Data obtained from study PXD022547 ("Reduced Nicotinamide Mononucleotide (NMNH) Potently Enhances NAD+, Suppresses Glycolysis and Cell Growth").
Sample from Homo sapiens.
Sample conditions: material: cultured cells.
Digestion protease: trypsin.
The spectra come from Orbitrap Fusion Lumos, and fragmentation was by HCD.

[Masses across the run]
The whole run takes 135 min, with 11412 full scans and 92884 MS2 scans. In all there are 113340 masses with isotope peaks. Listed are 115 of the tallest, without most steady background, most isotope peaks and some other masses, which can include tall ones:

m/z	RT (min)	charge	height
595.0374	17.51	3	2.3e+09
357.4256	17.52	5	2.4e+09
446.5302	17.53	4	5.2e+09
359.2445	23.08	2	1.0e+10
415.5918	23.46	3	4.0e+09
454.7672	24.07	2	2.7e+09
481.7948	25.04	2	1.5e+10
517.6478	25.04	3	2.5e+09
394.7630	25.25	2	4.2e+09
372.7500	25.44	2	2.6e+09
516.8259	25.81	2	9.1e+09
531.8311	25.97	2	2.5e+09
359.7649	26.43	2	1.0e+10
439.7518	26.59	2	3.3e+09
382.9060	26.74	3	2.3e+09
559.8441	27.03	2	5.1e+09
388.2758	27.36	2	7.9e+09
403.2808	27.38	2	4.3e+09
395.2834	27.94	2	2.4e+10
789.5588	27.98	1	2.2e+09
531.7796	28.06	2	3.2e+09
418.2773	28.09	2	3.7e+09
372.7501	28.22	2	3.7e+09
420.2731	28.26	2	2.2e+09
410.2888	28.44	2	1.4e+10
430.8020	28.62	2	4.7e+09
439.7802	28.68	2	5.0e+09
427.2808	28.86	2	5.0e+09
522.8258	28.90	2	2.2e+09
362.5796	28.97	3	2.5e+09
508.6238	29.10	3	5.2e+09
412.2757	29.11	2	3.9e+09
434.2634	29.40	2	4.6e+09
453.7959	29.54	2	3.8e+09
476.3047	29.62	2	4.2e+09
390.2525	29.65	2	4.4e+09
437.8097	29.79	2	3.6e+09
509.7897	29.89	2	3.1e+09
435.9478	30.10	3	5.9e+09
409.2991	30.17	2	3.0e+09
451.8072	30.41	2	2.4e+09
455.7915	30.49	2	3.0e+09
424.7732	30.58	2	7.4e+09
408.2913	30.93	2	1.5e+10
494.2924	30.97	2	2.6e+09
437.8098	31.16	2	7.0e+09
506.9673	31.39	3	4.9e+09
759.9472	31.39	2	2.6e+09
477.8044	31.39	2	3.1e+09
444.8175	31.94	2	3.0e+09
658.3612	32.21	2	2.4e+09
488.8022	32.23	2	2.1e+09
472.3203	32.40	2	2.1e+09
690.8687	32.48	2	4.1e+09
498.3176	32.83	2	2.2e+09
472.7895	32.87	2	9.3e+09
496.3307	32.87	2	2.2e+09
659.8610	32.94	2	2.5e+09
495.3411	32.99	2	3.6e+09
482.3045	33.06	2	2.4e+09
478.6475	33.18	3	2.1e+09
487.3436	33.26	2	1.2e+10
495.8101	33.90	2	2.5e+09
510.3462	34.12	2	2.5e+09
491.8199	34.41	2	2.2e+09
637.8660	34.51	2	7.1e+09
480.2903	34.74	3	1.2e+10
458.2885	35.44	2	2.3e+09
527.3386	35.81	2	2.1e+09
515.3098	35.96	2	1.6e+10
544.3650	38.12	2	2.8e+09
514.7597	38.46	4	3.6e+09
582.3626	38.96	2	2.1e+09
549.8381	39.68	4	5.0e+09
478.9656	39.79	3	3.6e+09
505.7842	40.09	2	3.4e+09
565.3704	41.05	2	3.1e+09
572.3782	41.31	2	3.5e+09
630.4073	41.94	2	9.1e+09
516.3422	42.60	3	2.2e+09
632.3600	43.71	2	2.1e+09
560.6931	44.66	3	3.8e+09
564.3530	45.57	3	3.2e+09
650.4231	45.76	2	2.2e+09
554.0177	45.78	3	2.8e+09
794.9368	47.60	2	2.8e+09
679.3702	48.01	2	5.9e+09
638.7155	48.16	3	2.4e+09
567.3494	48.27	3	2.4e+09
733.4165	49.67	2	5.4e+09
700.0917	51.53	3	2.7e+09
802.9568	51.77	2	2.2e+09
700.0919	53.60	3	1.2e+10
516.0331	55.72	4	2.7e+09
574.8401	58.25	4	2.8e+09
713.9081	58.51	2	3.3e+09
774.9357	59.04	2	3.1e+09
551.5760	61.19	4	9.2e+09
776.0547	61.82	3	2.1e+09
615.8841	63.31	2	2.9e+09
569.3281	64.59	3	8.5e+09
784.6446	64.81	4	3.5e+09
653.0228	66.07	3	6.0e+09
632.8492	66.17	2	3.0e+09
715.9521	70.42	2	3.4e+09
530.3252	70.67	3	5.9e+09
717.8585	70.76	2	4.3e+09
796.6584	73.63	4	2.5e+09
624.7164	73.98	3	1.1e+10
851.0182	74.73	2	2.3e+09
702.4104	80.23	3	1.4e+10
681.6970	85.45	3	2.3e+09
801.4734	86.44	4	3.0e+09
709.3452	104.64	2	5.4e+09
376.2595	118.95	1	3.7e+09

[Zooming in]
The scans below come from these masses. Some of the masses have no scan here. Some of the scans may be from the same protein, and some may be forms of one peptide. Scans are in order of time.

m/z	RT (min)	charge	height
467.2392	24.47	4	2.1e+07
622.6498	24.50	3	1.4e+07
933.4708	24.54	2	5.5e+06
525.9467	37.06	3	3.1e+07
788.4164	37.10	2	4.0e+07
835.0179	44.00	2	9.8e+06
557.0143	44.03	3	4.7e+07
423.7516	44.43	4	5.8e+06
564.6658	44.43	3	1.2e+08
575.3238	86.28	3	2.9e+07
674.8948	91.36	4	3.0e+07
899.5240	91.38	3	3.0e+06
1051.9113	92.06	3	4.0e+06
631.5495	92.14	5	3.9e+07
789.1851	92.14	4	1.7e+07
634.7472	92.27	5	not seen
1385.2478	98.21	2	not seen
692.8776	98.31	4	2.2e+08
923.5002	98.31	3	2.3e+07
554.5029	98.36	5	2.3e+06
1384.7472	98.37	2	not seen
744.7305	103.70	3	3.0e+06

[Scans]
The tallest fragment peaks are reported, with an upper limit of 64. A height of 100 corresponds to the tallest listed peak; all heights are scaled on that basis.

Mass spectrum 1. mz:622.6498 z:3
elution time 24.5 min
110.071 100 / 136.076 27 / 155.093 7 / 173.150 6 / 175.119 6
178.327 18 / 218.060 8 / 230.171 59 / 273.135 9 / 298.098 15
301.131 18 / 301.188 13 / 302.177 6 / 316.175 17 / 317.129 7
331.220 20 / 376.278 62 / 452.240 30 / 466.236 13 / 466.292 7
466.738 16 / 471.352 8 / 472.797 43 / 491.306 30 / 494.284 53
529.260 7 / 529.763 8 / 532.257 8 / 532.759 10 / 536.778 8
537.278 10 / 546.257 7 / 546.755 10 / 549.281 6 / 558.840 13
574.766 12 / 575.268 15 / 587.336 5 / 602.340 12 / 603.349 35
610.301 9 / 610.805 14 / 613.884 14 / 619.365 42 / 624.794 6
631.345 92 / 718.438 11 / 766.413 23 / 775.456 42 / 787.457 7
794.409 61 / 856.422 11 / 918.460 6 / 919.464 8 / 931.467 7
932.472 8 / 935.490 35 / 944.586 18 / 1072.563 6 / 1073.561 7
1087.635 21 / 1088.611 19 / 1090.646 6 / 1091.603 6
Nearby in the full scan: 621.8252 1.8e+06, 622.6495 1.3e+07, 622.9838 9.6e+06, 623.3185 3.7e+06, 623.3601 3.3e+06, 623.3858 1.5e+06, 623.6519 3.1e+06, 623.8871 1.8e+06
Call: (+229.16)-TYHYHC(+57.02)GVQDK(+229.16)
Reliability: 99%
Source protein: PHD finger protein 6 (PHF6, Q8IWS0)
Fragment ions:
ion	m/z
y1	376.28
y2	491.31
y3	619.37
y4	718.44
y5	775.46
y6	935.49
y7^2	536.78
b1	331.22
b2	494.28
b3	631.35
b3^2	316.18
b4	794.41
b5	931.47
b5^2	466.24
b6^2	546.26
b7^2	574.77
y3-17	602.34
y6-17	918.46
a2	466.29
a3	603.35
a4	766.41
int. C(+57.02)G	218.06
int. YH-28	273.14
int. HC(+57.02)	298.10
int. YH	301.13
int. C(+57.02)GV	317.13
immonium H	110.07
immonium Y	136.08
cleaved tag	230.17
b6^2 iso1	546.76
b7^2 iso1	575.27
b5 iso1	932.47

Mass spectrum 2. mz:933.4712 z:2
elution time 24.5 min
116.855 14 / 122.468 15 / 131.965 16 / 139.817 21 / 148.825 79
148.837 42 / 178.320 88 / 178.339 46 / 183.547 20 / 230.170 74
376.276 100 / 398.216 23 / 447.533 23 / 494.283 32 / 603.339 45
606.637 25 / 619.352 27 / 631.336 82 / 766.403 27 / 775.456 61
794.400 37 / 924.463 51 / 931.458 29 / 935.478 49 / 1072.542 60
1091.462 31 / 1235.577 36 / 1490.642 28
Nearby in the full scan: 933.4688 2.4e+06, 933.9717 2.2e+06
The same neutral mass as scan 1, in a different charge state and at about the same time. Recurring here: scan 1's b2, b3, b4, b5, y1, y3, y5 and y6.
Call: (+229.16)-TYHYHC(+57.02)GVQDK(+229.16)
Reliability: 99%
Source protein: PHD finger protein 6 (PHF6, Q8IWS0)
Fragment ions:
ion	m/z
y1	376.28
y3	619.35
y5	775.46
y6	935.48
y7	1072.54
b2	494.28
b3	631.34
b4	794.40
b5	931.46
b10	1490.64
a3	603.34
a4	766.40
prec-18^2	924.46
cleaved tag	230.17

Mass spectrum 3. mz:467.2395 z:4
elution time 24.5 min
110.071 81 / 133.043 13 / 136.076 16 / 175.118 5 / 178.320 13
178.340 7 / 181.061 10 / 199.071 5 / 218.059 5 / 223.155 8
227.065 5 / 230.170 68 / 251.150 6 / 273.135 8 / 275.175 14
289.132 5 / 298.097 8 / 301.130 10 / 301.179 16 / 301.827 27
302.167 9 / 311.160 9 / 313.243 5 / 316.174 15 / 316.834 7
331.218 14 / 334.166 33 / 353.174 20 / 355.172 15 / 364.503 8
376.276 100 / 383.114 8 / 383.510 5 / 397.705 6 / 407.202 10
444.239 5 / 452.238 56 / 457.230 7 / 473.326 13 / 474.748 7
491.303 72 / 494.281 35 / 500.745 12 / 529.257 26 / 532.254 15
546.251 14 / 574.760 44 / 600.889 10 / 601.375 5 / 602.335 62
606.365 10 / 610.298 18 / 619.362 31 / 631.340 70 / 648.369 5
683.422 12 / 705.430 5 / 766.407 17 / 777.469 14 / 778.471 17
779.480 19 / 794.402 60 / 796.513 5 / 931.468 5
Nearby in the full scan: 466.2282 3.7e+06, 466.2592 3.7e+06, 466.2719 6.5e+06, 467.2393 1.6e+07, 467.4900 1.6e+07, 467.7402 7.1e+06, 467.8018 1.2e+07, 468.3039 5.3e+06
The same neutral mass as scan 2, at another charge and at about the same time. Recurring here: scan 2's b2, b3, b4, b5, y1 and y3.
Call: (+229.16)-TYHYHC(+57.02)GVQDK(+229.16)
Reliability: 99%
Source protein: PHD finger protein 6 (PHF6, Q8IWS0)
Fragment ions:
ion	m/z
y1	376.28
y2	491.30
y3	619.36
b1	331.22
b2	494.28
b3	631.34
b3^2	316.17
b4	794.40
b4^2	397.71
b5	931.47
b5^3	311.16
b6^2	546.25
b6^3	364.50
b7^2	574.76
b7^3	383.51
y3-17	602.34
y3-18^2	301.18
b5-18^2	457.23
a4	766.41
int. C(+57.02)G	218.06
int. YH-28	273.14
int. HC(+57.02)	298.10
int. YH	301.13
immonium H	110.07
immonium C(cam)	133.04
immonium Y	136.08
cleaved tag	230.17

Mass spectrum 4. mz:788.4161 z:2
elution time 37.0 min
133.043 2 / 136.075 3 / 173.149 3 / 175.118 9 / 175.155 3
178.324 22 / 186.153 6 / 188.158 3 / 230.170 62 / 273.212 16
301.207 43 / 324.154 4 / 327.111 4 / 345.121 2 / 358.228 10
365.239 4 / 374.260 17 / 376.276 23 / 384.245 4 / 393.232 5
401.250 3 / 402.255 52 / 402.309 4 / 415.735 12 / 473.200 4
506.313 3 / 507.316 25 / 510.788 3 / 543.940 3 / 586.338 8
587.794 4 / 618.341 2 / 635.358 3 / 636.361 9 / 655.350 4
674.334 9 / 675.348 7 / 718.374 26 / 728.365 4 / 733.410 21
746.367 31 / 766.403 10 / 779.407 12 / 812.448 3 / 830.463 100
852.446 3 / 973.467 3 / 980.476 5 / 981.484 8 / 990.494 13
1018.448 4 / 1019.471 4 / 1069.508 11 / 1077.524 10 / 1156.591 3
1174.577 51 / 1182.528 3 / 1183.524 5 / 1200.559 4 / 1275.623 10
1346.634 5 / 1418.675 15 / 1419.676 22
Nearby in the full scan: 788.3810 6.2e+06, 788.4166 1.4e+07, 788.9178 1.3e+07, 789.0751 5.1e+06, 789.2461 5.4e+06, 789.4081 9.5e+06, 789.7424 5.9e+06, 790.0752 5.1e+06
Call: (+229.16)-ATPSC(+57.02)PPEMK(+229.16)
Reliability: 99%
Source protein: Transmembrane protein 214 (TMEM214, Q6NUQ4)
Fragment ions:
ion	m/z
y1	376.28
y2	507.32
y3	636.36
y4	733.41
y5	830.46
y5^2	415.74
y6	990.49
y7	1077.52
y8	1174.58
y8^2	587.79
y9	1275.62
b1	301.21
b2	402.26
b4	586.34
b5	746.37
b8	1069.51
b9	1200.56
y3-18	618.34
y5-18	812.45
y6-17	973.47
b2-18	384.25
b5-18	728.37
a1	273.21
a2	374.26
a5	718.37
prec-18^2	779.41
int. PPE	324.15
int. PSC(+57.02)-18	327.11
int. PSC(+57.02)	345.12
immonium C(cam)	133.04
cleaved tag	230.17

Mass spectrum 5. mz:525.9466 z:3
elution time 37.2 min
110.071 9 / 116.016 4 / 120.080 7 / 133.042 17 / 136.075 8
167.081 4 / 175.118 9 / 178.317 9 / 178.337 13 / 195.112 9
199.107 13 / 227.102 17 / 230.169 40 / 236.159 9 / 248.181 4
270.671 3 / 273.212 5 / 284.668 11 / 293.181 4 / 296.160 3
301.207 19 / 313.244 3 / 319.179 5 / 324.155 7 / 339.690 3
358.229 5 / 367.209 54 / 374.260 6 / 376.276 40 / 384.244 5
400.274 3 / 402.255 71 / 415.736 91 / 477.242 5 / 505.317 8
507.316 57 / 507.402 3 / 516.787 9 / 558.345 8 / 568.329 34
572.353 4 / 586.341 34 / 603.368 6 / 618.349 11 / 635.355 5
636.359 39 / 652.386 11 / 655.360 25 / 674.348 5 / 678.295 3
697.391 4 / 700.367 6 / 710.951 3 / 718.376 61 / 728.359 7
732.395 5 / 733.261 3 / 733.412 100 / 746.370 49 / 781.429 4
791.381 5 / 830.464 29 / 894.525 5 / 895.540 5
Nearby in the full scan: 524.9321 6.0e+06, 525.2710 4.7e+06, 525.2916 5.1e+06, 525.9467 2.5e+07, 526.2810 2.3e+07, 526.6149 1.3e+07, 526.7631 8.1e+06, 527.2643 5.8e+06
Same neutral mass as scan 4, in a different charge state and at about the same time. Shared peaks include that scan's b4, b5, y1, y2, y3, y4, y5 and y5^2.
Call: (+229.16)-ATPSC(+57.02)PPEMK(+229.16)
Reliability: 99%
Source protein: Transmembrane protein 214 (TMEM214, Q6NUQ4)
Fragment ions:
ion	m/z
y1	376.28
y2	507.32
y3	636.36
y4	733.41
y4^2	367.21
y5	830.46
y5^2	415.74
b1	301.21
b2	402.26
b4	586.34
b5	746.37
y3-18	618.35
b2-18	384.24
b4-18	568.33
b5-18	728.36
a1	273.21
a2	374.26
a4	558.35
a5	718.38
int. PP	195.11
int. TP	199.11
int. PE	227.10
int. PPE	324.16
immonium C(cam)	133.04
cleaved tag	230.17

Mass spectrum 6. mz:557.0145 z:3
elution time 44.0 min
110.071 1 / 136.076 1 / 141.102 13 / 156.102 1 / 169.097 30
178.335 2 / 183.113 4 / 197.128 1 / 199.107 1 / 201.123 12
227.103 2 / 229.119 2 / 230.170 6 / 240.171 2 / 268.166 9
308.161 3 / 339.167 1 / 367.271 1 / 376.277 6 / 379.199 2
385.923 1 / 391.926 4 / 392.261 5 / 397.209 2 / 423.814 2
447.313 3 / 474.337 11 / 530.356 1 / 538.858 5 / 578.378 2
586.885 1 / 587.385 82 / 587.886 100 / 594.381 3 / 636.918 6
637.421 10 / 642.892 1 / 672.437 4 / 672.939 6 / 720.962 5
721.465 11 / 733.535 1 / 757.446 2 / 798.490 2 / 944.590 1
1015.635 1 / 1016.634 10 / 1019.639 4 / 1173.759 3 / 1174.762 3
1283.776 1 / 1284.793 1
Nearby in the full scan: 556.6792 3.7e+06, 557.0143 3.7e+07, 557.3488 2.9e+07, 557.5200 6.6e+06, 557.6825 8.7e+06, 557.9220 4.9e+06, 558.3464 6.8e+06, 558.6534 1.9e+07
Call: EVPAVPETLK(+229.16)K(+229.16)
Reliability: 99%
Source protein: Large ribosomal subunit protein uL30 (RPL7, P18124)
Fragment ions:
ion	m/z
y1	376.28
y2	733.54
y2^2	367.27
y3^2	423.81
y4^2	474.34
y5^2	538.86
y6	1173.76
y6^2	587.39
y7^2	636.92
y8^2	672.44
y9^2	720.96
b2	229.12
b4	397.21
y6-18^2	578.38
b3-18	308.16
b4-18	379.20
a2	201.12
int. VPA	268.17
int. PETLK(+229.16)	798.49
cleaved tag	230.17
y6^2 iso1	587.89
y7^2 iso1	637.42
y8^2 iso1	672.94
y6 iso1	1174.76

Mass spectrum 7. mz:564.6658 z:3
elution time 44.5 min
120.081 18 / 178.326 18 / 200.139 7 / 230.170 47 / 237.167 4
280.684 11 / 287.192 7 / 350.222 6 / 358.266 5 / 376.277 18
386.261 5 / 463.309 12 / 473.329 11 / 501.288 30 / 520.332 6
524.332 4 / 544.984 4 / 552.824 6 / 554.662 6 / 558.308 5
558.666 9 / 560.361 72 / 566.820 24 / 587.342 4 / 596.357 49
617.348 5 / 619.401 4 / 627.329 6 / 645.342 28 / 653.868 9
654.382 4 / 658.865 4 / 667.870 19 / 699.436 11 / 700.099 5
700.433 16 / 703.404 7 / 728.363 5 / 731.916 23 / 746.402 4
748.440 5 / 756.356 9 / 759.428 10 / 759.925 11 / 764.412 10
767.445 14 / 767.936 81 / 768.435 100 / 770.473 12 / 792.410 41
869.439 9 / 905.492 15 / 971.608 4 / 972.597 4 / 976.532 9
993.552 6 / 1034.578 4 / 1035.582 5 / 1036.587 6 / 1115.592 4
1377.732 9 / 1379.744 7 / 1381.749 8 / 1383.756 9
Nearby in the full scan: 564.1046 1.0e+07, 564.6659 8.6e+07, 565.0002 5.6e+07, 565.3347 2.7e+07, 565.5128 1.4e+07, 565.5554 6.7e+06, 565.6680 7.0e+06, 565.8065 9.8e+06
Call: (+229.16)-GVDGSFLARPSK(+229.16)
Reliability: 99%
Source protein: Tyrosine-protein phosphatase non-receptor type 11 (PTPN11, Q06124)
Fragment ions:
ion	m/z
y1	376.28
y2	463.31
y3	560.36
y3^2	280.68
y7^2	524.33
y9^2	596.36
y10^2	653.87
y11^2	703.40
b1	287.19
b2	386.26
b3	501.29
b4	558.31
b5	645.34
b6	792.41
b7	905.49
b8	976.53
b9^2	566.82
b11^2	658.87
y4-17	699.44
y4-17^2	350.22
y5-17	770.47
b5-18	627.33
a2	358.27
a5	617.35
a6	764.41
prec-18^3	558.67
immonium F	120.08
cleaved tag	230.17

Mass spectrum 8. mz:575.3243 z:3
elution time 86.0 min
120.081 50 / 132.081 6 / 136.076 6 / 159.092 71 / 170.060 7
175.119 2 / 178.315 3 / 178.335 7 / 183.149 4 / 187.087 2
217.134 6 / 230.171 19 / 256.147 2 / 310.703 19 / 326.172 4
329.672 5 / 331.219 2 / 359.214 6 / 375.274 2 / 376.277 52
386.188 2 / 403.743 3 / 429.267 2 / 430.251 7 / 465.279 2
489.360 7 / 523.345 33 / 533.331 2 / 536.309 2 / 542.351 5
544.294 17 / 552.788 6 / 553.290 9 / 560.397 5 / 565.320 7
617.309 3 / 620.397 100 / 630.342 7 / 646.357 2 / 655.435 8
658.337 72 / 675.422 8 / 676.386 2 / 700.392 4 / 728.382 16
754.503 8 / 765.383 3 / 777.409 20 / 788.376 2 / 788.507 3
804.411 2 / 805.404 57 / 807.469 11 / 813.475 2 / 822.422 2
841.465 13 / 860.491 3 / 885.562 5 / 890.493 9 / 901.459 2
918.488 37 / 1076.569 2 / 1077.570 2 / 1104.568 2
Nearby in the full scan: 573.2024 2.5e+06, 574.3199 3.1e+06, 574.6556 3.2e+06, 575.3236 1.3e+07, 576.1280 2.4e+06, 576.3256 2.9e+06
Call: (+229.16)-EANNFLWPFK(+229.16)
Reliability: 99%
Source protein: Large ribosomal subunit protein uL30 (RPL7, P18124)
Fragment ions:
ion	m/z
y1	376.28
y2	523.35
y3	620.40
y3^2	310.70
y4^2	403.74
b1	359.21
b2	430.25
b3	544.29
b4	658.34
b5	805.40
b6	918.49
b7	1104.57
b5-17	788.38
b6-17	901.46
a1	331.22
a4	630.34
a5	777.41
a6	890.49
a7	1076.57
immonium F	120.08
immonium W	159.09
cleaved tag	230.17
a7 iso1	1077.57

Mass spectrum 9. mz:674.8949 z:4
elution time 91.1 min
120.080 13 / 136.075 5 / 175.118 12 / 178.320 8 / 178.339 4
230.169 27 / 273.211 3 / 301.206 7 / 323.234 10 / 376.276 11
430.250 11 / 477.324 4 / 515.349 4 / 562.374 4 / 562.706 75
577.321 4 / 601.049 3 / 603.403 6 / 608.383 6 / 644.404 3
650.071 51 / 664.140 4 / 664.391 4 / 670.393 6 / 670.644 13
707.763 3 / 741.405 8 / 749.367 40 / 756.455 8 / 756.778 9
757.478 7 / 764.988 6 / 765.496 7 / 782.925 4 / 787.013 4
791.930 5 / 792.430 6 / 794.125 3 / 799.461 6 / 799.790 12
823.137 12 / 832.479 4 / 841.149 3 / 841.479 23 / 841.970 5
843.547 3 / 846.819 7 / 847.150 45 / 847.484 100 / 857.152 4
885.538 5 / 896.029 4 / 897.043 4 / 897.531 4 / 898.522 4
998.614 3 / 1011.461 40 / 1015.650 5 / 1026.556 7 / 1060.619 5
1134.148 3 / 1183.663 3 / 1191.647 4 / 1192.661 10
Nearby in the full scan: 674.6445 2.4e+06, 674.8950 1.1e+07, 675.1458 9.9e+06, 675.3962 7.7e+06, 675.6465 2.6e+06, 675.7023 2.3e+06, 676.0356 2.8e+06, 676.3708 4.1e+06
Call: (+229.16)-AEFGDFDIK(+229.16)TVLQEIK(+229.16)R
Reliability: 99%
Source protein: PHD finger protein 6 (PHF6, Q8IWS0)
Fragment ions:
ion	m/z
y1	175.12
y3^2	323.23
y6	1015.65
y8^2	608.38
y9^2	787.01
y10^2	843.55
y10^3	562.71
y11^3	601.05
y12^3	650.07
y14^2	1060.62
y15^2	1134.15
y16^3	799.46
b1	301.21
b2	430.25
b3	577.32
b5	749.37
b7	1011.46
b9^2	741.41
b10^2	791.93
b14^2	1026.56
y2-17	515.35
y4-17	757.48
y5-17	885.54
y6-17	998.61
b10-18^2	782.93
a1	273.21
prec-18^4	670.39
prec-17^4	670.64
immonium F	120.08
cleaved tag	230.17
b10^2 iso1	792.43
y16^3 iso1	799.79

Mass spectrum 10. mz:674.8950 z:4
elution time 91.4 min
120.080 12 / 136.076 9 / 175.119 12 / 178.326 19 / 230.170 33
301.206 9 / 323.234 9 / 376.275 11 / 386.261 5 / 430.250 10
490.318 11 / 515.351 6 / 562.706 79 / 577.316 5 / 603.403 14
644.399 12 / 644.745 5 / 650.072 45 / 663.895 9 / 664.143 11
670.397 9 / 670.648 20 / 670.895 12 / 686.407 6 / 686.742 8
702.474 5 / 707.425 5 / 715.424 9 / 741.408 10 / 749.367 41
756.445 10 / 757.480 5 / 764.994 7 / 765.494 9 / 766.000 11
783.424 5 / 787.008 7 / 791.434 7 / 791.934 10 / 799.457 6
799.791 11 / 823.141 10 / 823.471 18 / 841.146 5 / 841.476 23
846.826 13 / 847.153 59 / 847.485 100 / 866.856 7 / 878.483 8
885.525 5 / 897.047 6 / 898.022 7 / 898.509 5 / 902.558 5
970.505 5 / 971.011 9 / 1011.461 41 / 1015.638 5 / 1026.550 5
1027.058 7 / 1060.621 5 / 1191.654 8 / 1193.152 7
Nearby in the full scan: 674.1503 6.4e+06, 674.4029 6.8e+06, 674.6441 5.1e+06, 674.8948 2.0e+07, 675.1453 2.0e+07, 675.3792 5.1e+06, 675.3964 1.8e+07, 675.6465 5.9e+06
Same precursor as scan 9 and at about the same time. Shared peaks include that scan's y1, y3^2, y6, y9^2, y10^3, y12^3, y14^2 and y16^3.
Call: (+229.16)-AEFGDFDIK(+229.16)TVLQEIK(+229.16)R
Reliability: 99%
Source protein: PHD finger protein 6 (PHF6, Q8IWS0)
Fragment ions:
ion	m/z
y1	175.12
y3^2	323.23
y5	902.56
y6	1015.64
y9^2	787.01
y10^3	562.71
y12^3	650.07
y14^2	1060.62
y14^3	707.43
y15^3	756.45
y16^3	799.46
b1	301.21
b2	430.25
b3	577.32
b5	749.37
b7	1011.46
b9^2	741.41
b10^2	791.93
b11^2	841.48
b12^2	898.02
b14^2	1026.55
y2-17	515.35
y4-17	757.48
y5-17	885.53
b10-17^2	783.42
prec-18^4	670.40
prec-17^4	670.65
immonium F	120.08
cleaved tag	230.17
prec-17^4 iso1	670.90
y16^3 iso1	799.79
b14^2 iso1	1027.06

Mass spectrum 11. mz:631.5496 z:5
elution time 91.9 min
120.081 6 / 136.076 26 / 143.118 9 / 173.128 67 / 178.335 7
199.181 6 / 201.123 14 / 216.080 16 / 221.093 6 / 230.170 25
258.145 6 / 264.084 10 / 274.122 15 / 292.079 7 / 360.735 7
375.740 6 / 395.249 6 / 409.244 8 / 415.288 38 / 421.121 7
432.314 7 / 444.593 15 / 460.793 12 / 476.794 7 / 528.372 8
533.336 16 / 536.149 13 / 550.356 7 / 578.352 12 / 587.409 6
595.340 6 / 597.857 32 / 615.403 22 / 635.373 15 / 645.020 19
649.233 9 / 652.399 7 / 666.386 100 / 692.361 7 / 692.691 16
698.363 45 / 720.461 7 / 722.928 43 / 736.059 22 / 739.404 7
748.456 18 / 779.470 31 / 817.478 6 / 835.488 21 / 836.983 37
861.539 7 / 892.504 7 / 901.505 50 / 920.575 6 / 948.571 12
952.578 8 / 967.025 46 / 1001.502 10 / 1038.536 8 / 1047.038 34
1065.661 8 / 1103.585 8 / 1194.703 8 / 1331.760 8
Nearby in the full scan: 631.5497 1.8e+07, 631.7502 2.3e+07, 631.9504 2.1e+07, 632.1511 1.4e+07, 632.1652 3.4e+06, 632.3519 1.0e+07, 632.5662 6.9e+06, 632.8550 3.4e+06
Call: SLGK(+229.16)YGIIC(+57.02)MEDLIHEIYTVGK(+229.16)R
Reliability: 99%
Source protein: Large ribosomal subunit protein uL30 (RPL7, P18124)
Fragment ions:
ion	m/z
y6	952.58
y6^2	476.79
y7	1065.66
y7^2	533.34
y8	1194.70
y8^2	597.86
y9	1331.76
y9^2	666.39
y9^3	444.59
y10^2	722.93
y11^2	779.47
y12^2	836.98
y13^2	901.51
y14^2	967.03
y14^3	645.02
y15^2	1047.04
y15^3	698.36
y16^2	1103.59
y16^3	736.06
b2	201.12
b3	258.15
b4	615.40
b6	835.49
b7	948.57
y13-18^2	892.50
y15-17^2	1038.54
b6-18	817.48
b6-18^2	409.24
a2	173.13
a4	587.41
a7	920.58
int. YG	221.09
int. C(+57.02)M-28	264.08
int. IC(+57.02)	274.12
int. C(+57.02)M	292.08
int. GK(+229.16)	415.29
int. C(+57.02)ME	421.12
int. LGK(+229.16)	528.37
int. C(+57.02)MED	536.15
int. GK(+229.16)Y	578.35
int. GK(+229.16)YG	635.37
immonium Y	136.08
cleaved tag	230.17

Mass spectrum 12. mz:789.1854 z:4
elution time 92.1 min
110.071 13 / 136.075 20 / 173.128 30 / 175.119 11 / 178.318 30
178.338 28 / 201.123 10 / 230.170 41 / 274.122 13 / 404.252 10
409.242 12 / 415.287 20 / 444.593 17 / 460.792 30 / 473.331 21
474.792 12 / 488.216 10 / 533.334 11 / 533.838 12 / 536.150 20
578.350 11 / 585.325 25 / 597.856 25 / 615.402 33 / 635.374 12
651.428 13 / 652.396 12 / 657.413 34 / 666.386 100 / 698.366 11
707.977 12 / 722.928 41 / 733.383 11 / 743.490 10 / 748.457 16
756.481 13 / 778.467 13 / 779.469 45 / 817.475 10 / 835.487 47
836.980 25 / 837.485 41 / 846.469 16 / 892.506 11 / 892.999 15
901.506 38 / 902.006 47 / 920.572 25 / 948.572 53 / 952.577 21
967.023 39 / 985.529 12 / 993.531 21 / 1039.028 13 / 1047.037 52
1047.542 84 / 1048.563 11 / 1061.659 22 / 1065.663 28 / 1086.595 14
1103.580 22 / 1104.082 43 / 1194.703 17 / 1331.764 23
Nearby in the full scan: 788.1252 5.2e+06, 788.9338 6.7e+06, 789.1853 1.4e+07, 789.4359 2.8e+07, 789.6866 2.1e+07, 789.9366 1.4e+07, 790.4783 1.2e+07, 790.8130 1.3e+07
Same neutral mass as scan 11, in a different charge state and at about the same time. The peaks in common include scan 11's y10^2, y11^2, y12^2, y13^2, y14^2, y15^2, y15^3 and y16^2.
Call: SLGK(+229.16)YGIIC(+57.02)MEDLIHEIYTVGK(+229.16)R
Reliability: 99%
Source protein: Large ribosomal subunit protein uL30 (RPL7, P18124)
Fragment ions:
ion	m/z
y1	175.12
y6	952.58
y7	1065.66
y7^2	533.33
y8	1194.70
y8^2	597.86
y9	1331.76
y9^2	666.39
y9^3	444.59
y10^2	722.93
y11^2	779.47
y12^2	836.98
y13^2	901.51
y14^2	967.02
y15^2	1047.04
y15^3	698.37
y16^2	1103.58
b2	201.12
b4	615.40
b5	778.47
b6	835.49
b7	948.57
b7^2	474.79
b8	1061.66
y13-18^2	892.51
y13-17^2	893.00
b6-18	817.48
b6-18^2	409.24
a2	173.13
a7	920.57
int. IC(+57.02)	274.12
int. GK(+229.16)	415.29
int. C(+57.02)MED	536.15
int. GK(+229.16)Y	578.35
int. GK(+229.16)YG	635.37
immonium H	110.07
immonium Y	136.08
cleaved tag	230.17
y7^2 iso1	533.84
y12^2 iso1	837.49
y13^2 iso1	902.01
y15^2 iso1	1047.54
y16^2 iso1	1104.08

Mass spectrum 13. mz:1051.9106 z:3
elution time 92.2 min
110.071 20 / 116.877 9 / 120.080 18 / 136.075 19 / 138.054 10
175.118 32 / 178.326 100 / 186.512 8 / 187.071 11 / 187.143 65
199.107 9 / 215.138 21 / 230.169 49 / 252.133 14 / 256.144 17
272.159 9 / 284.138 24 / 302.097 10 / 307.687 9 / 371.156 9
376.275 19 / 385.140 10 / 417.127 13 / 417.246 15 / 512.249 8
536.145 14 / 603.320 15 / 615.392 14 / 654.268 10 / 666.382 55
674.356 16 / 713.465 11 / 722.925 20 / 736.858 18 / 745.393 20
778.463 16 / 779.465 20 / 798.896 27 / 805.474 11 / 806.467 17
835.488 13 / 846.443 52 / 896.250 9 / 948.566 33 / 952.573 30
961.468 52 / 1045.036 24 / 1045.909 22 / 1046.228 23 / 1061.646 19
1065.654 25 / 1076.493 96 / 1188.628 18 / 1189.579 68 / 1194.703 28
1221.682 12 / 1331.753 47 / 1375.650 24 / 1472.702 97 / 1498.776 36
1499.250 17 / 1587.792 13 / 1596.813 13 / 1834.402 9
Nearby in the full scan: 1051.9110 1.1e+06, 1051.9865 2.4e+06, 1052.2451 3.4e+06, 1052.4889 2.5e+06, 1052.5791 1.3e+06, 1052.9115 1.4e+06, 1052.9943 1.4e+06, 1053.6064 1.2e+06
Same neutral mass as scan 11, in a different charge state and at about the same time. Recurring here: scan 11's b7, y6, y7, y8, y9, y9^2, y10^2 and y11^2.
Call: SLGK(+229.16)YGIIC(+57.02)MEDLIHEIYTVGK(+229.16)R
Reliability: 99%
Source protein: Large ribosomal subunit protein uL30 (RPL7, P18124)
Fragment ions:
ion	m/z
y1	175.12
y6	952.57
y7	1065.65
y8	1194.70
y9	1331.75
y9^2	666.38
y10^2	722.93
y11^2	779.47
y18^2	1188.63
b5	778.46
b6	835.49
b7	948.57
b8	1061.65
b9	1221.68
b12^2	798.90
b16^2	1045.04
b13-18^2	846.44
prec-18^3	1045.91
prec-17^3	1046.23
int. C(+57.02)MED	536.15
immonium H	110.07
immonium Y	136.08
cleaved tag	230.17

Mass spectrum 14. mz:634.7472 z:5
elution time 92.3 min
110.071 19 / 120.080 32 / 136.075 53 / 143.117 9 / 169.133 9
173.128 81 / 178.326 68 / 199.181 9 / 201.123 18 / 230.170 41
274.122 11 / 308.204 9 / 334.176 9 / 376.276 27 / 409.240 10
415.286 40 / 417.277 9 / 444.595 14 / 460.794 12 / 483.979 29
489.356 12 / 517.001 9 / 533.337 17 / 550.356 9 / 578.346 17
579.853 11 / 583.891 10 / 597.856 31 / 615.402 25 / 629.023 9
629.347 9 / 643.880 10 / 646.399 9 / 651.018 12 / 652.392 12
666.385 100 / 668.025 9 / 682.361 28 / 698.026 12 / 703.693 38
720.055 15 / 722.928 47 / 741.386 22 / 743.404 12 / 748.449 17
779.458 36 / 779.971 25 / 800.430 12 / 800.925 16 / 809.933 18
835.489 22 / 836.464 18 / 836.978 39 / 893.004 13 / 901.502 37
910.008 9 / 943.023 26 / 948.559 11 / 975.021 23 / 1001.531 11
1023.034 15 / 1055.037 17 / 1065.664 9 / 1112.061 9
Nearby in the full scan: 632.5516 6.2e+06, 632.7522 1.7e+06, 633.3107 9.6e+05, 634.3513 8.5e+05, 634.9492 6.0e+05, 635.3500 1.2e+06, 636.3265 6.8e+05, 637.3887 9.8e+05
Relative to scan 12, this peptide measures about 15.99 Da heavier. Recurring here: scan 12's y7^2, y8^2, y9^2, y9^3, y10^2, y11^2, y12^2 and y13^2. Shifted by that mass, divided by the ion's charge: that scan's y14^2 to 975.02, y15^2 to 1055.04, y15^3 to 703.69.
Call: SLGK(+229.16)YGIIC(+57.02)M(+15.99)EDLIHEIYTVGK(+229.16)R
Reliability: 99%
Source protein: Large ribosomal subunit protein uL30 (RPL7, P18124)
Fragment ions:
ion	m/z
y7	1065.66
y7^2	533.34
y8^2	597.86
y9^2	666.39
y9^3	444.60
y10^2	722.93
y11^2	779.46
y12^2	836.98
y13^2	901.50
y14^2	975.02
y15^2	1055.04
y15^3	703.69
y16^3	741.39
b2	201.12
b4	615.40
b4^2	308.20
b6	835.49
b7	948.56
y14-64^2	943.02
y15-64^2	1023.03
b6-18^2	409.24
a2	173.13
int. IC(+57.02)	274.12
int. YGI	334.18
int. GK(+229.16)	415.29
int. GK(+229.16)Y	578.35
immonium H	110.07
immonium Y	136.08
cleaved tag	230.17

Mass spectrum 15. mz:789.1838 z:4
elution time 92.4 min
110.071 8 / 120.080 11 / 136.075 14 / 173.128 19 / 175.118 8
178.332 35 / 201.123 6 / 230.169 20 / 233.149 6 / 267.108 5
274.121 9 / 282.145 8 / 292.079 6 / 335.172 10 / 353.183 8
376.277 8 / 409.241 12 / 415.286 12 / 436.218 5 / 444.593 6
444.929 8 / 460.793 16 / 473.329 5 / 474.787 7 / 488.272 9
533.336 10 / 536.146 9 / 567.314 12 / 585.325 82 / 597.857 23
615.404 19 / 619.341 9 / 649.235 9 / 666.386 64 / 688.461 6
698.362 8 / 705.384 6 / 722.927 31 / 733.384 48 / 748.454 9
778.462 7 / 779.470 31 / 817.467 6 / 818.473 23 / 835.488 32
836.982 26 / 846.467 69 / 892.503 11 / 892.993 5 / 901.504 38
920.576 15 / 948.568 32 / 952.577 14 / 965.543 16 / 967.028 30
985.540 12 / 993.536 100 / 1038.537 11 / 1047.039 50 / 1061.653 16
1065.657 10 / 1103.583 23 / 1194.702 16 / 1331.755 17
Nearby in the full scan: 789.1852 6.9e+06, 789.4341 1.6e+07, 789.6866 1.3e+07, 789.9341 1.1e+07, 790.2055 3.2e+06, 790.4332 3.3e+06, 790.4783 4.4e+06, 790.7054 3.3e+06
Same neutral mass as scan 13, in a different charge state and at about the same time. The peaks in common include that scan's y1, y6, y7, y8, y9, y9^2, y10^2 and y11^2.
Call: SLGK(+229.16)YGIIC(+57.02)MEDLIHEIYTVGK(+229.16)R
Reliability: 99%
Source protein: Large ribosomal subunit protein uL30 (RPL7, P18124)
Fragment ions:
ion	m/z
y1	175.12
y4	688.46
y6	952.58
y7	1065.66
y7^2	533.34
y8	1194.70
y8^2	597.86
y9	1331.76
y9^2	666.39
y9^3	444.59
y10^2	722.93
y11^2	779.47
y12^2	836.98
y13^2	901.50
y14^2	967.03
y15^2	1047.04
y15^3	698.36
y16^2	1103.58
b2	201.12
b4	615.40
b5	778.46
b6	835.49
b7	948.57
b7^2	474.79
b8	1061.65
y13-18^2	892.50
y13-17^2	892.99
y15-17^2	1038.54
b6-18	817.47
b6-18^2	409.24
a2	173.13
a7	920.58
int. HE	267.11
int. IC(+57.02)	274.12
int. C(+57.02)M	292.08
int. GK(+229.16)	415.29
int. C(+57.02)MED	536.15
immonium H	110.07
immonium Y	136.08
cleaved tag	230.17
y9^3 iso1	444.93

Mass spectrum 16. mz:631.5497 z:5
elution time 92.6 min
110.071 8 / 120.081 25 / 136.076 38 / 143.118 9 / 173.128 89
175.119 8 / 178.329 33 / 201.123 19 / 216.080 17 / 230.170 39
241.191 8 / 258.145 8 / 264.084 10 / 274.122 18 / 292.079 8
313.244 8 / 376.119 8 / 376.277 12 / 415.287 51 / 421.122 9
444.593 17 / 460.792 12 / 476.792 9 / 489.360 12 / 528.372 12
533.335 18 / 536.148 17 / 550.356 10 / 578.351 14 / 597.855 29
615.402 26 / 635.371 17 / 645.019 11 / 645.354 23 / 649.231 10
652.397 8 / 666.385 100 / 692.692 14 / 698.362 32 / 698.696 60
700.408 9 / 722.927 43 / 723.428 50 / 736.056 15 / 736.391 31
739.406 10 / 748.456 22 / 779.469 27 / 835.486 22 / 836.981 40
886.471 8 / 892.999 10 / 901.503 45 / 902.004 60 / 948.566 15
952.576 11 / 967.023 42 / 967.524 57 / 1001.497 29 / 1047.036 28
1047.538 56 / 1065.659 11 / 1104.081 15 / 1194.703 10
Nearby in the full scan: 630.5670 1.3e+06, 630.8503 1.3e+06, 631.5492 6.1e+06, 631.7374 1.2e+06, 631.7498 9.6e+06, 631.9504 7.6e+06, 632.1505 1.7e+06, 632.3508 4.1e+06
The same neutral mass as scan 12, in a different charge state and at about the same time. Shared peaks include that scan's y9^3, y10^2, y11^2, y12^2, y13^2, y14^2, y15^2 and y15^3.
Call: SLGK(+229.16)YGIIC(+57.02)MEDLIHEIYTVGK(+229.16)R
Reliability: 99%
Source protein: Large ribosomal subunit protein uL30 (RPL7, P18124)
Fragment ions:
ion	m/z
y1	175.12
y6	952.58
y6^2	476.79
y7	1065.66
y7^2	533.34
y8	1194.70
y8^2	597.86
y9^2	666.39
y9^3	444.59
y10^2	722.93
y11^2	779.47
y12^2	836.98
y13^2	901.50
y14^2	967.02
y14^3	645.02
y15^2	1047.04
y15^3	698.36
y16^3	736.06
b2	201.12
b3	258.15
b4	615.40
b6	835.49
b7	948.57
y13-17^2	893.00
a2	173.13
int. C(+57.02)M-28	264.08
int. IC(+57.02)	274.12
int. C(+57.02)M	292.08
int. MED	376.12
int. GK(+229.16)	415.29
int. C(+57.02)ME	421.12
int. LGK(+229.16)	528.37
int. C(+57.02)MED	536.15
int. GK(+229.16)Y	578.35
int. GK(+229.16)YG	635.37
immonium H	110.07
immonium Y	136.08
cleaved tag	230.17
y14^3 iso1	645.35
y15^3 iso1	698.70
y10^2 iso1	723.43
y16^3 iso1	736.39
y13^2 iso1	902.00
y14^2 iso1	967.52
y15^2 iso1	1047.54

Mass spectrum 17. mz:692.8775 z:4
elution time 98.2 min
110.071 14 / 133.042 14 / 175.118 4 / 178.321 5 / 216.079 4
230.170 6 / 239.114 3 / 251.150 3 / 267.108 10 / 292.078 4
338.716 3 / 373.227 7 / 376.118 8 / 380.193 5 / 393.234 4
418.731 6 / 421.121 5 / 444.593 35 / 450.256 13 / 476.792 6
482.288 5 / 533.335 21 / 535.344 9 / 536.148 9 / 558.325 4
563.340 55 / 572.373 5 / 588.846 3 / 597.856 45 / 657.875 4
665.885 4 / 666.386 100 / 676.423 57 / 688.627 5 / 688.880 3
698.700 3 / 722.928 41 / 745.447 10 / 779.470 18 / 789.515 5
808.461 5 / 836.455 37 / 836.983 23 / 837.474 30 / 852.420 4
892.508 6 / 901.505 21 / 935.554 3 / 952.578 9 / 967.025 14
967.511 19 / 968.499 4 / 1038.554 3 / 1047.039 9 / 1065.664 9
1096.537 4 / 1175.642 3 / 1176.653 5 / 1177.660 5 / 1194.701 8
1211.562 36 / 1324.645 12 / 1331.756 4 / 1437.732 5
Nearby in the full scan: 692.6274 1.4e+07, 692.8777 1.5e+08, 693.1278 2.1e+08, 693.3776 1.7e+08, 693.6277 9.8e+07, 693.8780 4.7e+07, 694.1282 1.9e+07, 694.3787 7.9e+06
Against scan 15, this peptide measures about 385.23 Da lighter. Recurring here: scan 15's y9^2, y9^3, y10^2, y11^2, y12^2, y13^2, y14^2 and y15^2. Shifted by that mass: scan 15's b5 to 393.23 (b1 here), b6 to 450.26 (b2 here), b7 to 563.34 (b3 here), b8 to 676.42 (b4 here).
Call: (+229.16)-YGIIC(+57.02)MEDLIHEIYTVGK(+229.16)R
Reliability: 99%
Source protein: Large ribosomal subunit protein uL30 (RPL7, P18124)
Fragment ions:
ion	m/z
y1	175.12
y5	789.52
y6	952.58
y6^2	476.79
y7	1065.66
y7^2	533.34
y8	1194.70
y8^2	597.86
y9	1331.76
y9^2	666.39
y9^3	444.59
y10^2	722.93
y10^3	482.29
y11^2	779.47
y12^2	836.98
y12^3	558.33
y13^2	901.51
y14^2	967.03
y15^2	1047.04
b1	393.23
b2	450.26
b3	563.34
b4	676.42
b5	836.46
b7	1096.54
b8	1211.56
b9	1324.65
b10	1437.73
b12^2	852.42
y3-17	572.37
y6-17	935.55
y8-18^2	588.85
y9-17^2	657.88
y13-18^2	892.51
a3	535.34
a5	808.46
prec-17^4	688.63
int. HE-28	239.11
int. IH	251.15
int. HE	267.11
int. C(+57.02)M	292.08
int. MED	376.12
int. IHE	380.19
int. C(+57.02)ME	421.12
int. C(+57.02)MED	536.15
immonium H	110.07
immonium C(cam)	133.04
cleaved tag	230.17
prec-17^4 iso1	688.88

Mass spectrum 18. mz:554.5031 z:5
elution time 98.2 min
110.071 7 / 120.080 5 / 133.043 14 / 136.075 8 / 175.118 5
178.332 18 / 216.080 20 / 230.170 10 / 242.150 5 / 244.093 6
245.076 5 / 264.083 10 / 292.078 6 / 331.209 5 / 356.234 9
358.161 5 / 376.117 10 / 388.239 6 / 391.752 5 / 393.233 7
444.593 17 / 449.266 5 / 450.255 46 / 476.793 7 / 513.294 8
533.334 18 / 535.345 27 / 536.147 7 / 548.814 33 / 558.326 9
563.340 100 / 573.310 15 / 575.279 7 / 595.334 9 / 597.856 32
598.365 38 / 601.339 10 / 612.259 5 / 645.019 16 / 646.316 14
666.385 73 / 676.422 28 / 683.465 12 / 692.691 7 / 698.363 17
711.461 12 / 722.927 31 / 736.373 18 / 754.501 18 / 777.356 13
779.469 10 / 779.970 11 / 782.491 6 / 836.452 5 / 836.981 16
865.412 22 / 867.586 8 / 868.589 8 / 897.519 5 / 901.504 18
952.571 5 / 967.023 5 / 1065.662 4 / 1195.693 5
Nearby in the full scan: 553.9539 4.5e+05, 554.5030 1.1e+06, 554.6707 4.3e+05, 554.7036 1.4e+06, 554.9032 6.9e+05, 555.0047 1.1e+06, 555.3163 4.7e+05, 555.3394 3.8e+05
Same neutral mass as scan 17, at another charge and at about the same time. Recurring here: scan 17's y9^2, y9^3, y10^2, y11^2, y12^2, y12^3, y13^2 and y14^2.
Call: (+229.16)-YGIIC(+57.02)MEDLIHEIYTVGK(+229.16)R
Reliability: 99%
Source protein: Large ribosomal subunit protein uL30 (RPL7, P18124)
Fragment ions:
ion	m/z
y1	175.12
y6	952.57
y6^2	476.79
y7	1065.66
y7^2	533.33
y8^2	597.86
y9^2	666.39
y9^3	444.59
y10^2	722.93
y11^2	779.47
y12^2	836.98
y12^3	558.33
y13^2	901.50
y13^3	601.34
y14^2	967.02
y14^3	645.02
y15^3	698.36
b1	393.23
b2	450.26
b3	563.34
b4	676.42
b5	836.45
a3	535.35
int. ED	245.08
int. C(+57.02)M-28	264.08
int. C(+57.02)M	292.08
int. EDL	358.16
int. MED	376.12
int. C(+57.02)MED	536.15
immonium H	110.07
immonium C(cam)	133.04
immonium Y	136.08
cleaved tag	230.17
y11^2 iso1	779.97

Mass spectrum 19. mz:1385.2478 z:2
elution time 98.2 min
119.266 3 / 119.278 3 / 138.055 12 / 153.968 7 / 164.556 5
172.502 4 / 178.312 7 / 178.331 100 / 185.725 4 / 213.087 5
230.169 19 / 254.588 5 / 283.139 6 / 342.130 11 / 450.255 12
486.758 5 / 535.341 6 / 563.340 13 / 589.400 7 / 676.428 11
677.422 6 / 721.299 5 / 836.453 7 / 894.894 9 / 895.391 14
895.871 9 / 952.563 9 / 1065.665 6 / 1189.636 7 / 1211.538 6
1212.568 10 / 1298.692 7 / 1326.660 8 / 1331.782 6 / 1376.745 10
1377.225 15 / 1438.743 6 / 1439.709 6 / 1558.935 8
Call: (+229.16)-YGIIC(+57.02)MEDLIHEIYTVGK(+229.16)R at M+1
Reliability: 90%
Source protein: Large ribosomal subunit protein uL30 (RPL7, P18124)
Fragment ions:
ion	m/z
y3	589.40
y6	952.56
y7	1065.67
y9	1331.78
b2	450.26
b3	563.34
b4	676.43
b5	836.45
a3	535.34
cleaved tag	230.17

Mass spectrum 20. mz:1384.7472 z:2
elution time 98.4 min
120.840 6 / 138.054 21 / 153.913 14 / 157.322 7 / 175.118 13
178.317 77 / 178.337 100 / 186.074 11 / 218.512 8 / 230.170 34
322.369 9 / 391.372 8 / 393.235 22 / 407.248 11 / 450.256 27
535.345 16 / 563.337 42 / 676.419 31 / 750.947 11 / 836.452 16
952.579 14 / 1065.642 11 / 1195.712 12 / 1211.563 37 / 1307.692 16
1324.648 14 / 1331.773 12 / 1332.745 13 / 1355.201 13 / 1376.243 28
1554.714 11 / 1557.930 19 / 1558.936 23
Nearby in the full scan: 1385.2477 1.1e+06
The same neutral mass as scan 18, at another charge and at about the same time. Shared peaks include scan 18's b1, b2, b3, b4, b5, y1, y6 and y7.
Call: (+229.16)-YGIIC(+57.02)MEDLIHEIYTVGK(+229.16)R
Reliability: 99%
Source protein: Large ribosomal subunit protein uL30 (RPL7, P18124)
Fragment ions:
ion	m/z
y1	175.12
y6	952.58
y7	1065.64
y9	1331.77
y11	1557.93
b1	393.24
b2	450.26
b3	563.34
b4	676.42
b5	836.45
b8	1211.56
b9	1324.65
a3	535.35
prec-17^2	1376.24
cleaved tag	230.17
y11 iso1	1558.94

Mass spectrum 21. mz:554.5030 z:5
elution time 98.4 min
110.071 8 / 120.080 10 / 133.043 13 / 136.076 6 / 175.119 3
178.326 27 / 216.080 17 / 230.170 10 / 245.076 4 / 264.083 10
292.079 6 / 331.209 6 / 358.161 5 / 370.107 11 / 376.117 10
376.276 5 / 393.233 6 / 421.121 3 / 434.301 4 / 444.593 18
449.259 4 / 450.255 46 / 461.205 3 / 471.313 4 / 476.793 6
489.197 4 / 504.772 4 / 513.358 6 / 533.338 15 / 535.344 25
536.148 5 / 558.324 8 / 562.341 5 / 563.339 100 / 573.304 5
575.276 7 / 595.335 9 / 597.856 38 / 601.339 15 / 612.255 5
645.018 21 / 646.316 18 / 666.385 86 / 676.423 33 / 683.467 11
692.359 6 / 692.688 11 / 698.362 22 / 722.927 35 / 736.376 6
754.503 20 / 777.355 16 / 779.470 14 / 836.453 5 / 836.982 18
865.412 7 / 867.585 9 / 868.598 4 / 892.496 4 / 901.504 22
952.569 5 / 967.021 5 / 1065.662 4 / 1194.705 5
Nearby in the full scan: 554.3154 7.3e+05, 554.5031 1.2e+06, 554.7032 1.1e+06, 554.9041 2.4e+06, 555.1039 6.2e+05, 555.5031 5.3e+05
The same precursor as scan 18 and at about the same time. Recurring here: that scan's y11^2, y12^2, y12^3, y13^2, y13^3, y14^2, y14^3 and y15^3.
Call: (+229.16)-YGIIC(+57.02)MEDLIHEIYTVGK(+229.16)R
Reliability: 99%
Source protein: Large ribosomal subunit protein uL30 (RPL7, P18124)
Fragment ions:
ion	m/z
y1	175.12
y6	952.57
y6^2	476.79
y7	1065.66
y7^2	533.34
y8	1194.71
y8^2	597.86
y9^2	666.39
y9^3	444.59
y10^2	722.93
y11^2	779.47
y12^2	836.98
y12^3	558.32
y13^2	901.50
y13^3	601.34
y14^2	967.02
y14^3	645.02
y15^3	698.36
b1	393.23
b2	450.26
b3	563.34
b4	676.42
b5	836.45
y13-18^2	892.50
a3	535.34
int. ED	245.08
int. C(+57.02)M-28	264.08
int. C(+57.02)M	292.08
int. EDL	358.16
int. MED	376.12
int. C(+57.02)ME	421.12
int. C(+57.02)MED	536.15
immonium H	110.07
immonium C(cam)	133.04
immonium Y	136.08
cleaved tag	230.17

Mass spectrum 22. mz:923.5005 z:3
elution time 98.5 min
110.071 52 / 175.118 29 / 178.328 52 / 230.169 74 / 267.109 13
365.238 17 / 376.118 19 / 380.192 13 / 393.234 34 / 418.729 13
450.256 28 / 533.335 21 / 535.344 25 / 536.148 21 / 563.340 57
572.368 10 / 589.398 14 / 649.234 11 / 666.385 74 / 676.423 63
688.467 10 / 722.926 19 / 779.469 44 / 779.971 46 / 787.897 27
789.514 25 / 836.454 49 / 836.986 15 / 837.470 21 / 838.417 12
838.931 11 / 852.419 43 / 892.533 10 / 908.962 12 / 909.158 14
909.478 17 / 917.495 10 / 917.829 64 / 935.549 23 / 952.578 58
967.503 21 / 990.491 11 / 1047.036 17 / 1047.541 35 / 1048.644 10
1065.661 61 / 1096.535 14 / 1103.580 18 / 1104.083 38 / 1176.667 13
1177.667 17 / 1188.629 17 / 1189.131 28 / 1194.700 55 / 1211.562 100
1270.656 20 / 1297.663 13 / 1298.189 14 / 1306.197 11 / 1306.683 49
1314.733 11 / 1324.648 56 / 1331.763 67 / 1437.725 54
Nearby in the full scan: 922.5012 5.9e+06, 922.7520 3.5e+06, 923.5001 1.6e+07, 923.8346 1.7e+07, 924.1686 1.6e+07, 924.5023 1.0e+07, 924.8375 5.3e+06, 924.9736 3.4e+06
Same neutral mass as scan 20, in a different charge state and at about the same time. The peaks in common include that scan's b4, b5, b8, b9, y1, y6, y7 and y9.
Call: (+229.16)-YGIIC(+57.02)MEDLIHEIYTVGK(+229.16)R
Reliability: 99%
Source protein: Large ribosomal subunit protein uL30 (RPL7, P18124)
Fragment ions:
ion	m/z
y1	175.12
y3	589.40
y4	688.47
y5	789.51
y6	952.58
y7	1065.66
y7^2	533.34
y8	1194.70
y9	1331.76
y9^2	666.39
y10^2	722.93
y11^2	779.47
y12^2	836.99
y15^2	1047.04
y16^2	1103.58
y18^2	1188.63
b1	393.23
b2	450.26
b3	563.34
b4	676.42
b5	836.45
b7	1096.54
b8	1211.56
b9	1324.65
b10	1437.73
b11^2	787.90
b12^2	852.42
b13^2	908.96
b14^2	990.49
y3-17	572.37
y6-17	935.55
y7-17	1048.64
y8-17	1177.67
y9-17	1314.73
a1	365.24
a3	535.34
prec-18^3	917.50
prec-17^3	917.83
int. HE	267.11
int. MED	376.12
int. IHE	380.19
int. C(+57.02)MED	536.15
immonium H	110.07
cleaved tag	230.17
y11^2 iso1	779.97
y15^2 iso1	1047.54
y16^2 iso1	1104.08
y18^2 iso1	1189.13

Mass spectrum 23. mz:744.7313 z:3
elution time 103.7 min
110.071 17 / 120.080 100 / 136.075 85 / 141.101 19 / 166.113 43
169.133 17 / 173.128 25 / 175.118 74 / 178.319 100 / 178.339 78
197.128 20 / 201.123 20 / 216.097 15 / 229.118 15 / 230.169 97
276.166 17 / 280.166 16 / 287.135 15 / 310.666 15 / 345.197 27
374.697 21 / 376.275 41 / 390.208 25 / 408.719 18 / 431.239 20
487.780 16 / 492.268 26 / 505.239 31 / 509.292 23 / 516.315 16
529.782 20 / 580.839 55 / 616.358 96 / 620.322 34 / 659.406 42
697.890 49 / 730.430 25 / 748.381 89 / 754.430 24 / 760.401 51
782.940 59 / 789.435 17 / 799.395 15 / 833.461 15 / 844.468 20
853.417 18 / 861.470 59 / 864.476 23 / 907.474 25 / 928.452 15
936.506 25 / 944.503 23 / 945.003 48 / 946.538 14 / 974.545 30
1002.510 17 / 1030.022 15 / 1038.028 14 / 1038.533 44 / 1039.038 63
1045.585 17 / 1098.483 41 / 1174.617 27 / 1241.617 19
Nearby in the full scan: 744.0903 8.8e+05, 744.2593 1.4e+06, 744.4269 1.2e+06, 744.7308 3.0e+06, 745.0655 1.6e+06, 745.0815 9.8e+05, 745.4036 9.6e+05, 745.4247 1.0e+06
Call: (+229.16)-DFQQLLAELEQEVERR
Reliability: 99%
Source protein: 2-oxoglutarate and iron-dependent oxygenase domain-containing protein 2 (OGFOD2, Q6N063)
Fragment ions:
ion	m/z
y1	175.12
y2^2	166.11
y4^2	280.17
y6^2	408.72
y8^2	529.78
y15^2	944.50
b1	345.20
b2	492.27
b3	620.32
b4	748.38
b5	861.47
b6	974.55
b7	1045.59
b8	1174.62
y6-17	799.40
y7-17	928.45
y10-17	1241.62
immonium F	120.08
cleaved tag	230.17
y15^2 iso1	945.00

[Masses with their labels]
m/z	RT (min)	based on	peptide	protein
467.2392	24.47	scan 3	(+229.16)-TYHYHC(+57.02)GVQDK(+229.16)	PHF6
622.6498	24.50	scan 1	(+229.16)-TYHYHC(+57.02)GVQDK(+229.16)	PHF6
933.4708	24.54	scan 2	(+229.16)-TYHYHC(+57.02)GVQDK(+229.16)	PHF6
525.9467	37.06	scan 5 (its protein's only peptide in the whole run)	(+229.16)-ATPSC(+57.02)PPEMK(+229.16)	TMEM214 (rests on one peptide)
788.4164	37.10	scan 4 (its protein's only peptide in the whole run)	(+229.16)-ATPSC(+57.02)PPEMK(+229.16)	TMEM214 (rests on one peptide)
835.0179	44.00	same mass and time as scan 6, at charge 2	EVPAVPETLK(+229.16)K(+229.16)	RPL7
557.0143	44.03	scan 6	EVPAVPETLK(+229.16)K(+229.16)	RPL7
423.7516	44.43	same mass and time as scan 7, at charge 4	(+229.16)-GVDGSFLARPSK(+229.16)	PTPN11
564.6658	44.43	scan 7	(+229.16)-GVDGSFLARPSK(+229.16)	PTPN11
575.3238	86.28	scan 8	(+229.16)-EANNFLWPFK(+229.16)	RPL7
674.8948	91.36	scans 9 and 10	(+229.16)-AEFGDFDIK(+229.16)TVLQEIK(+229.16)R	PHF6
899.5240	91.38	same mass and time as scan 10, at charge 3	(+229.16)-AEFGDFDIK(+229.16)TVLQEIK(+229.16)R	PHF6
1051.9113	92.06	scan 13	SLGK(+229.16)YGIIC(+57.02)MEDLIHEIYTVGK(+229.16)R	RPL7
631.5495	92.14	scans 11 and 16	SLGK(+229.16)YGIIC(+57.02)MEDLIHEIYTVGK(+229.16)R	RPL7
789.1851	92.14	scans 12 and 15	SLGK(+229.16)YGIIC(+57.02)MEDLIHEIYTVGK(+229.16)R	RPL7
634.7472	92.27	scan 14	SLGK(+229.16)YGIIC(+57.02)M(+15.99)EDLIHEIYTVGK(+229.16)R	RPL7
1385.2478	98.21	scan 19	(+229.16)-YGIIC(+57.02)MEDLIHEIYTVGK(+229.16)R at M+1	RPL7
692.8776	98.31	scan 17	(+229.16)-YGIIC(+57.02)MEDLIHEIYTVGK(+229.16)R	RPL7
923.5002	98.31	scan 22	(+229.16)-YGIIC(+57.02)MEDLIHEIYTVGK(+229.16)R	RPL7
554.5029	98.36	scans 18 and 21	(+229.16)-YGIIC(+57.02)MEDLIHEIYTVGK(+229.16)R	RPL7
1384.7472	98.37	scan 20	(+229.16)-YGIIC(+57.02)MEDLIHEIYTVGK(+229.16)R	RPL7
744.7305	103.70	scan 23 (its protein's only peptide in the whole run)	(+229.16)-DFQQLLAELEQEVERR	OGFOD2 (rests on one peptide)

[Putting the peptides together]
- Scans 1, 2, 3, 9 and 10: 2 peptides of PHD finger protein 6 (PHF6, Q8IWS0). These scans cover residues 258-274 and 300-310 of its 365 residues.
- Scans 6, 8, 11, 12, 13, 14, 15, 16, 17, 18, 19, 20, 21 and 22: 4 peptides of Large ribosomal subunit protein uL30 (RPL7, P18124). These scans cover residues 10-20, 178-200 and 203-212 of its 248 residues.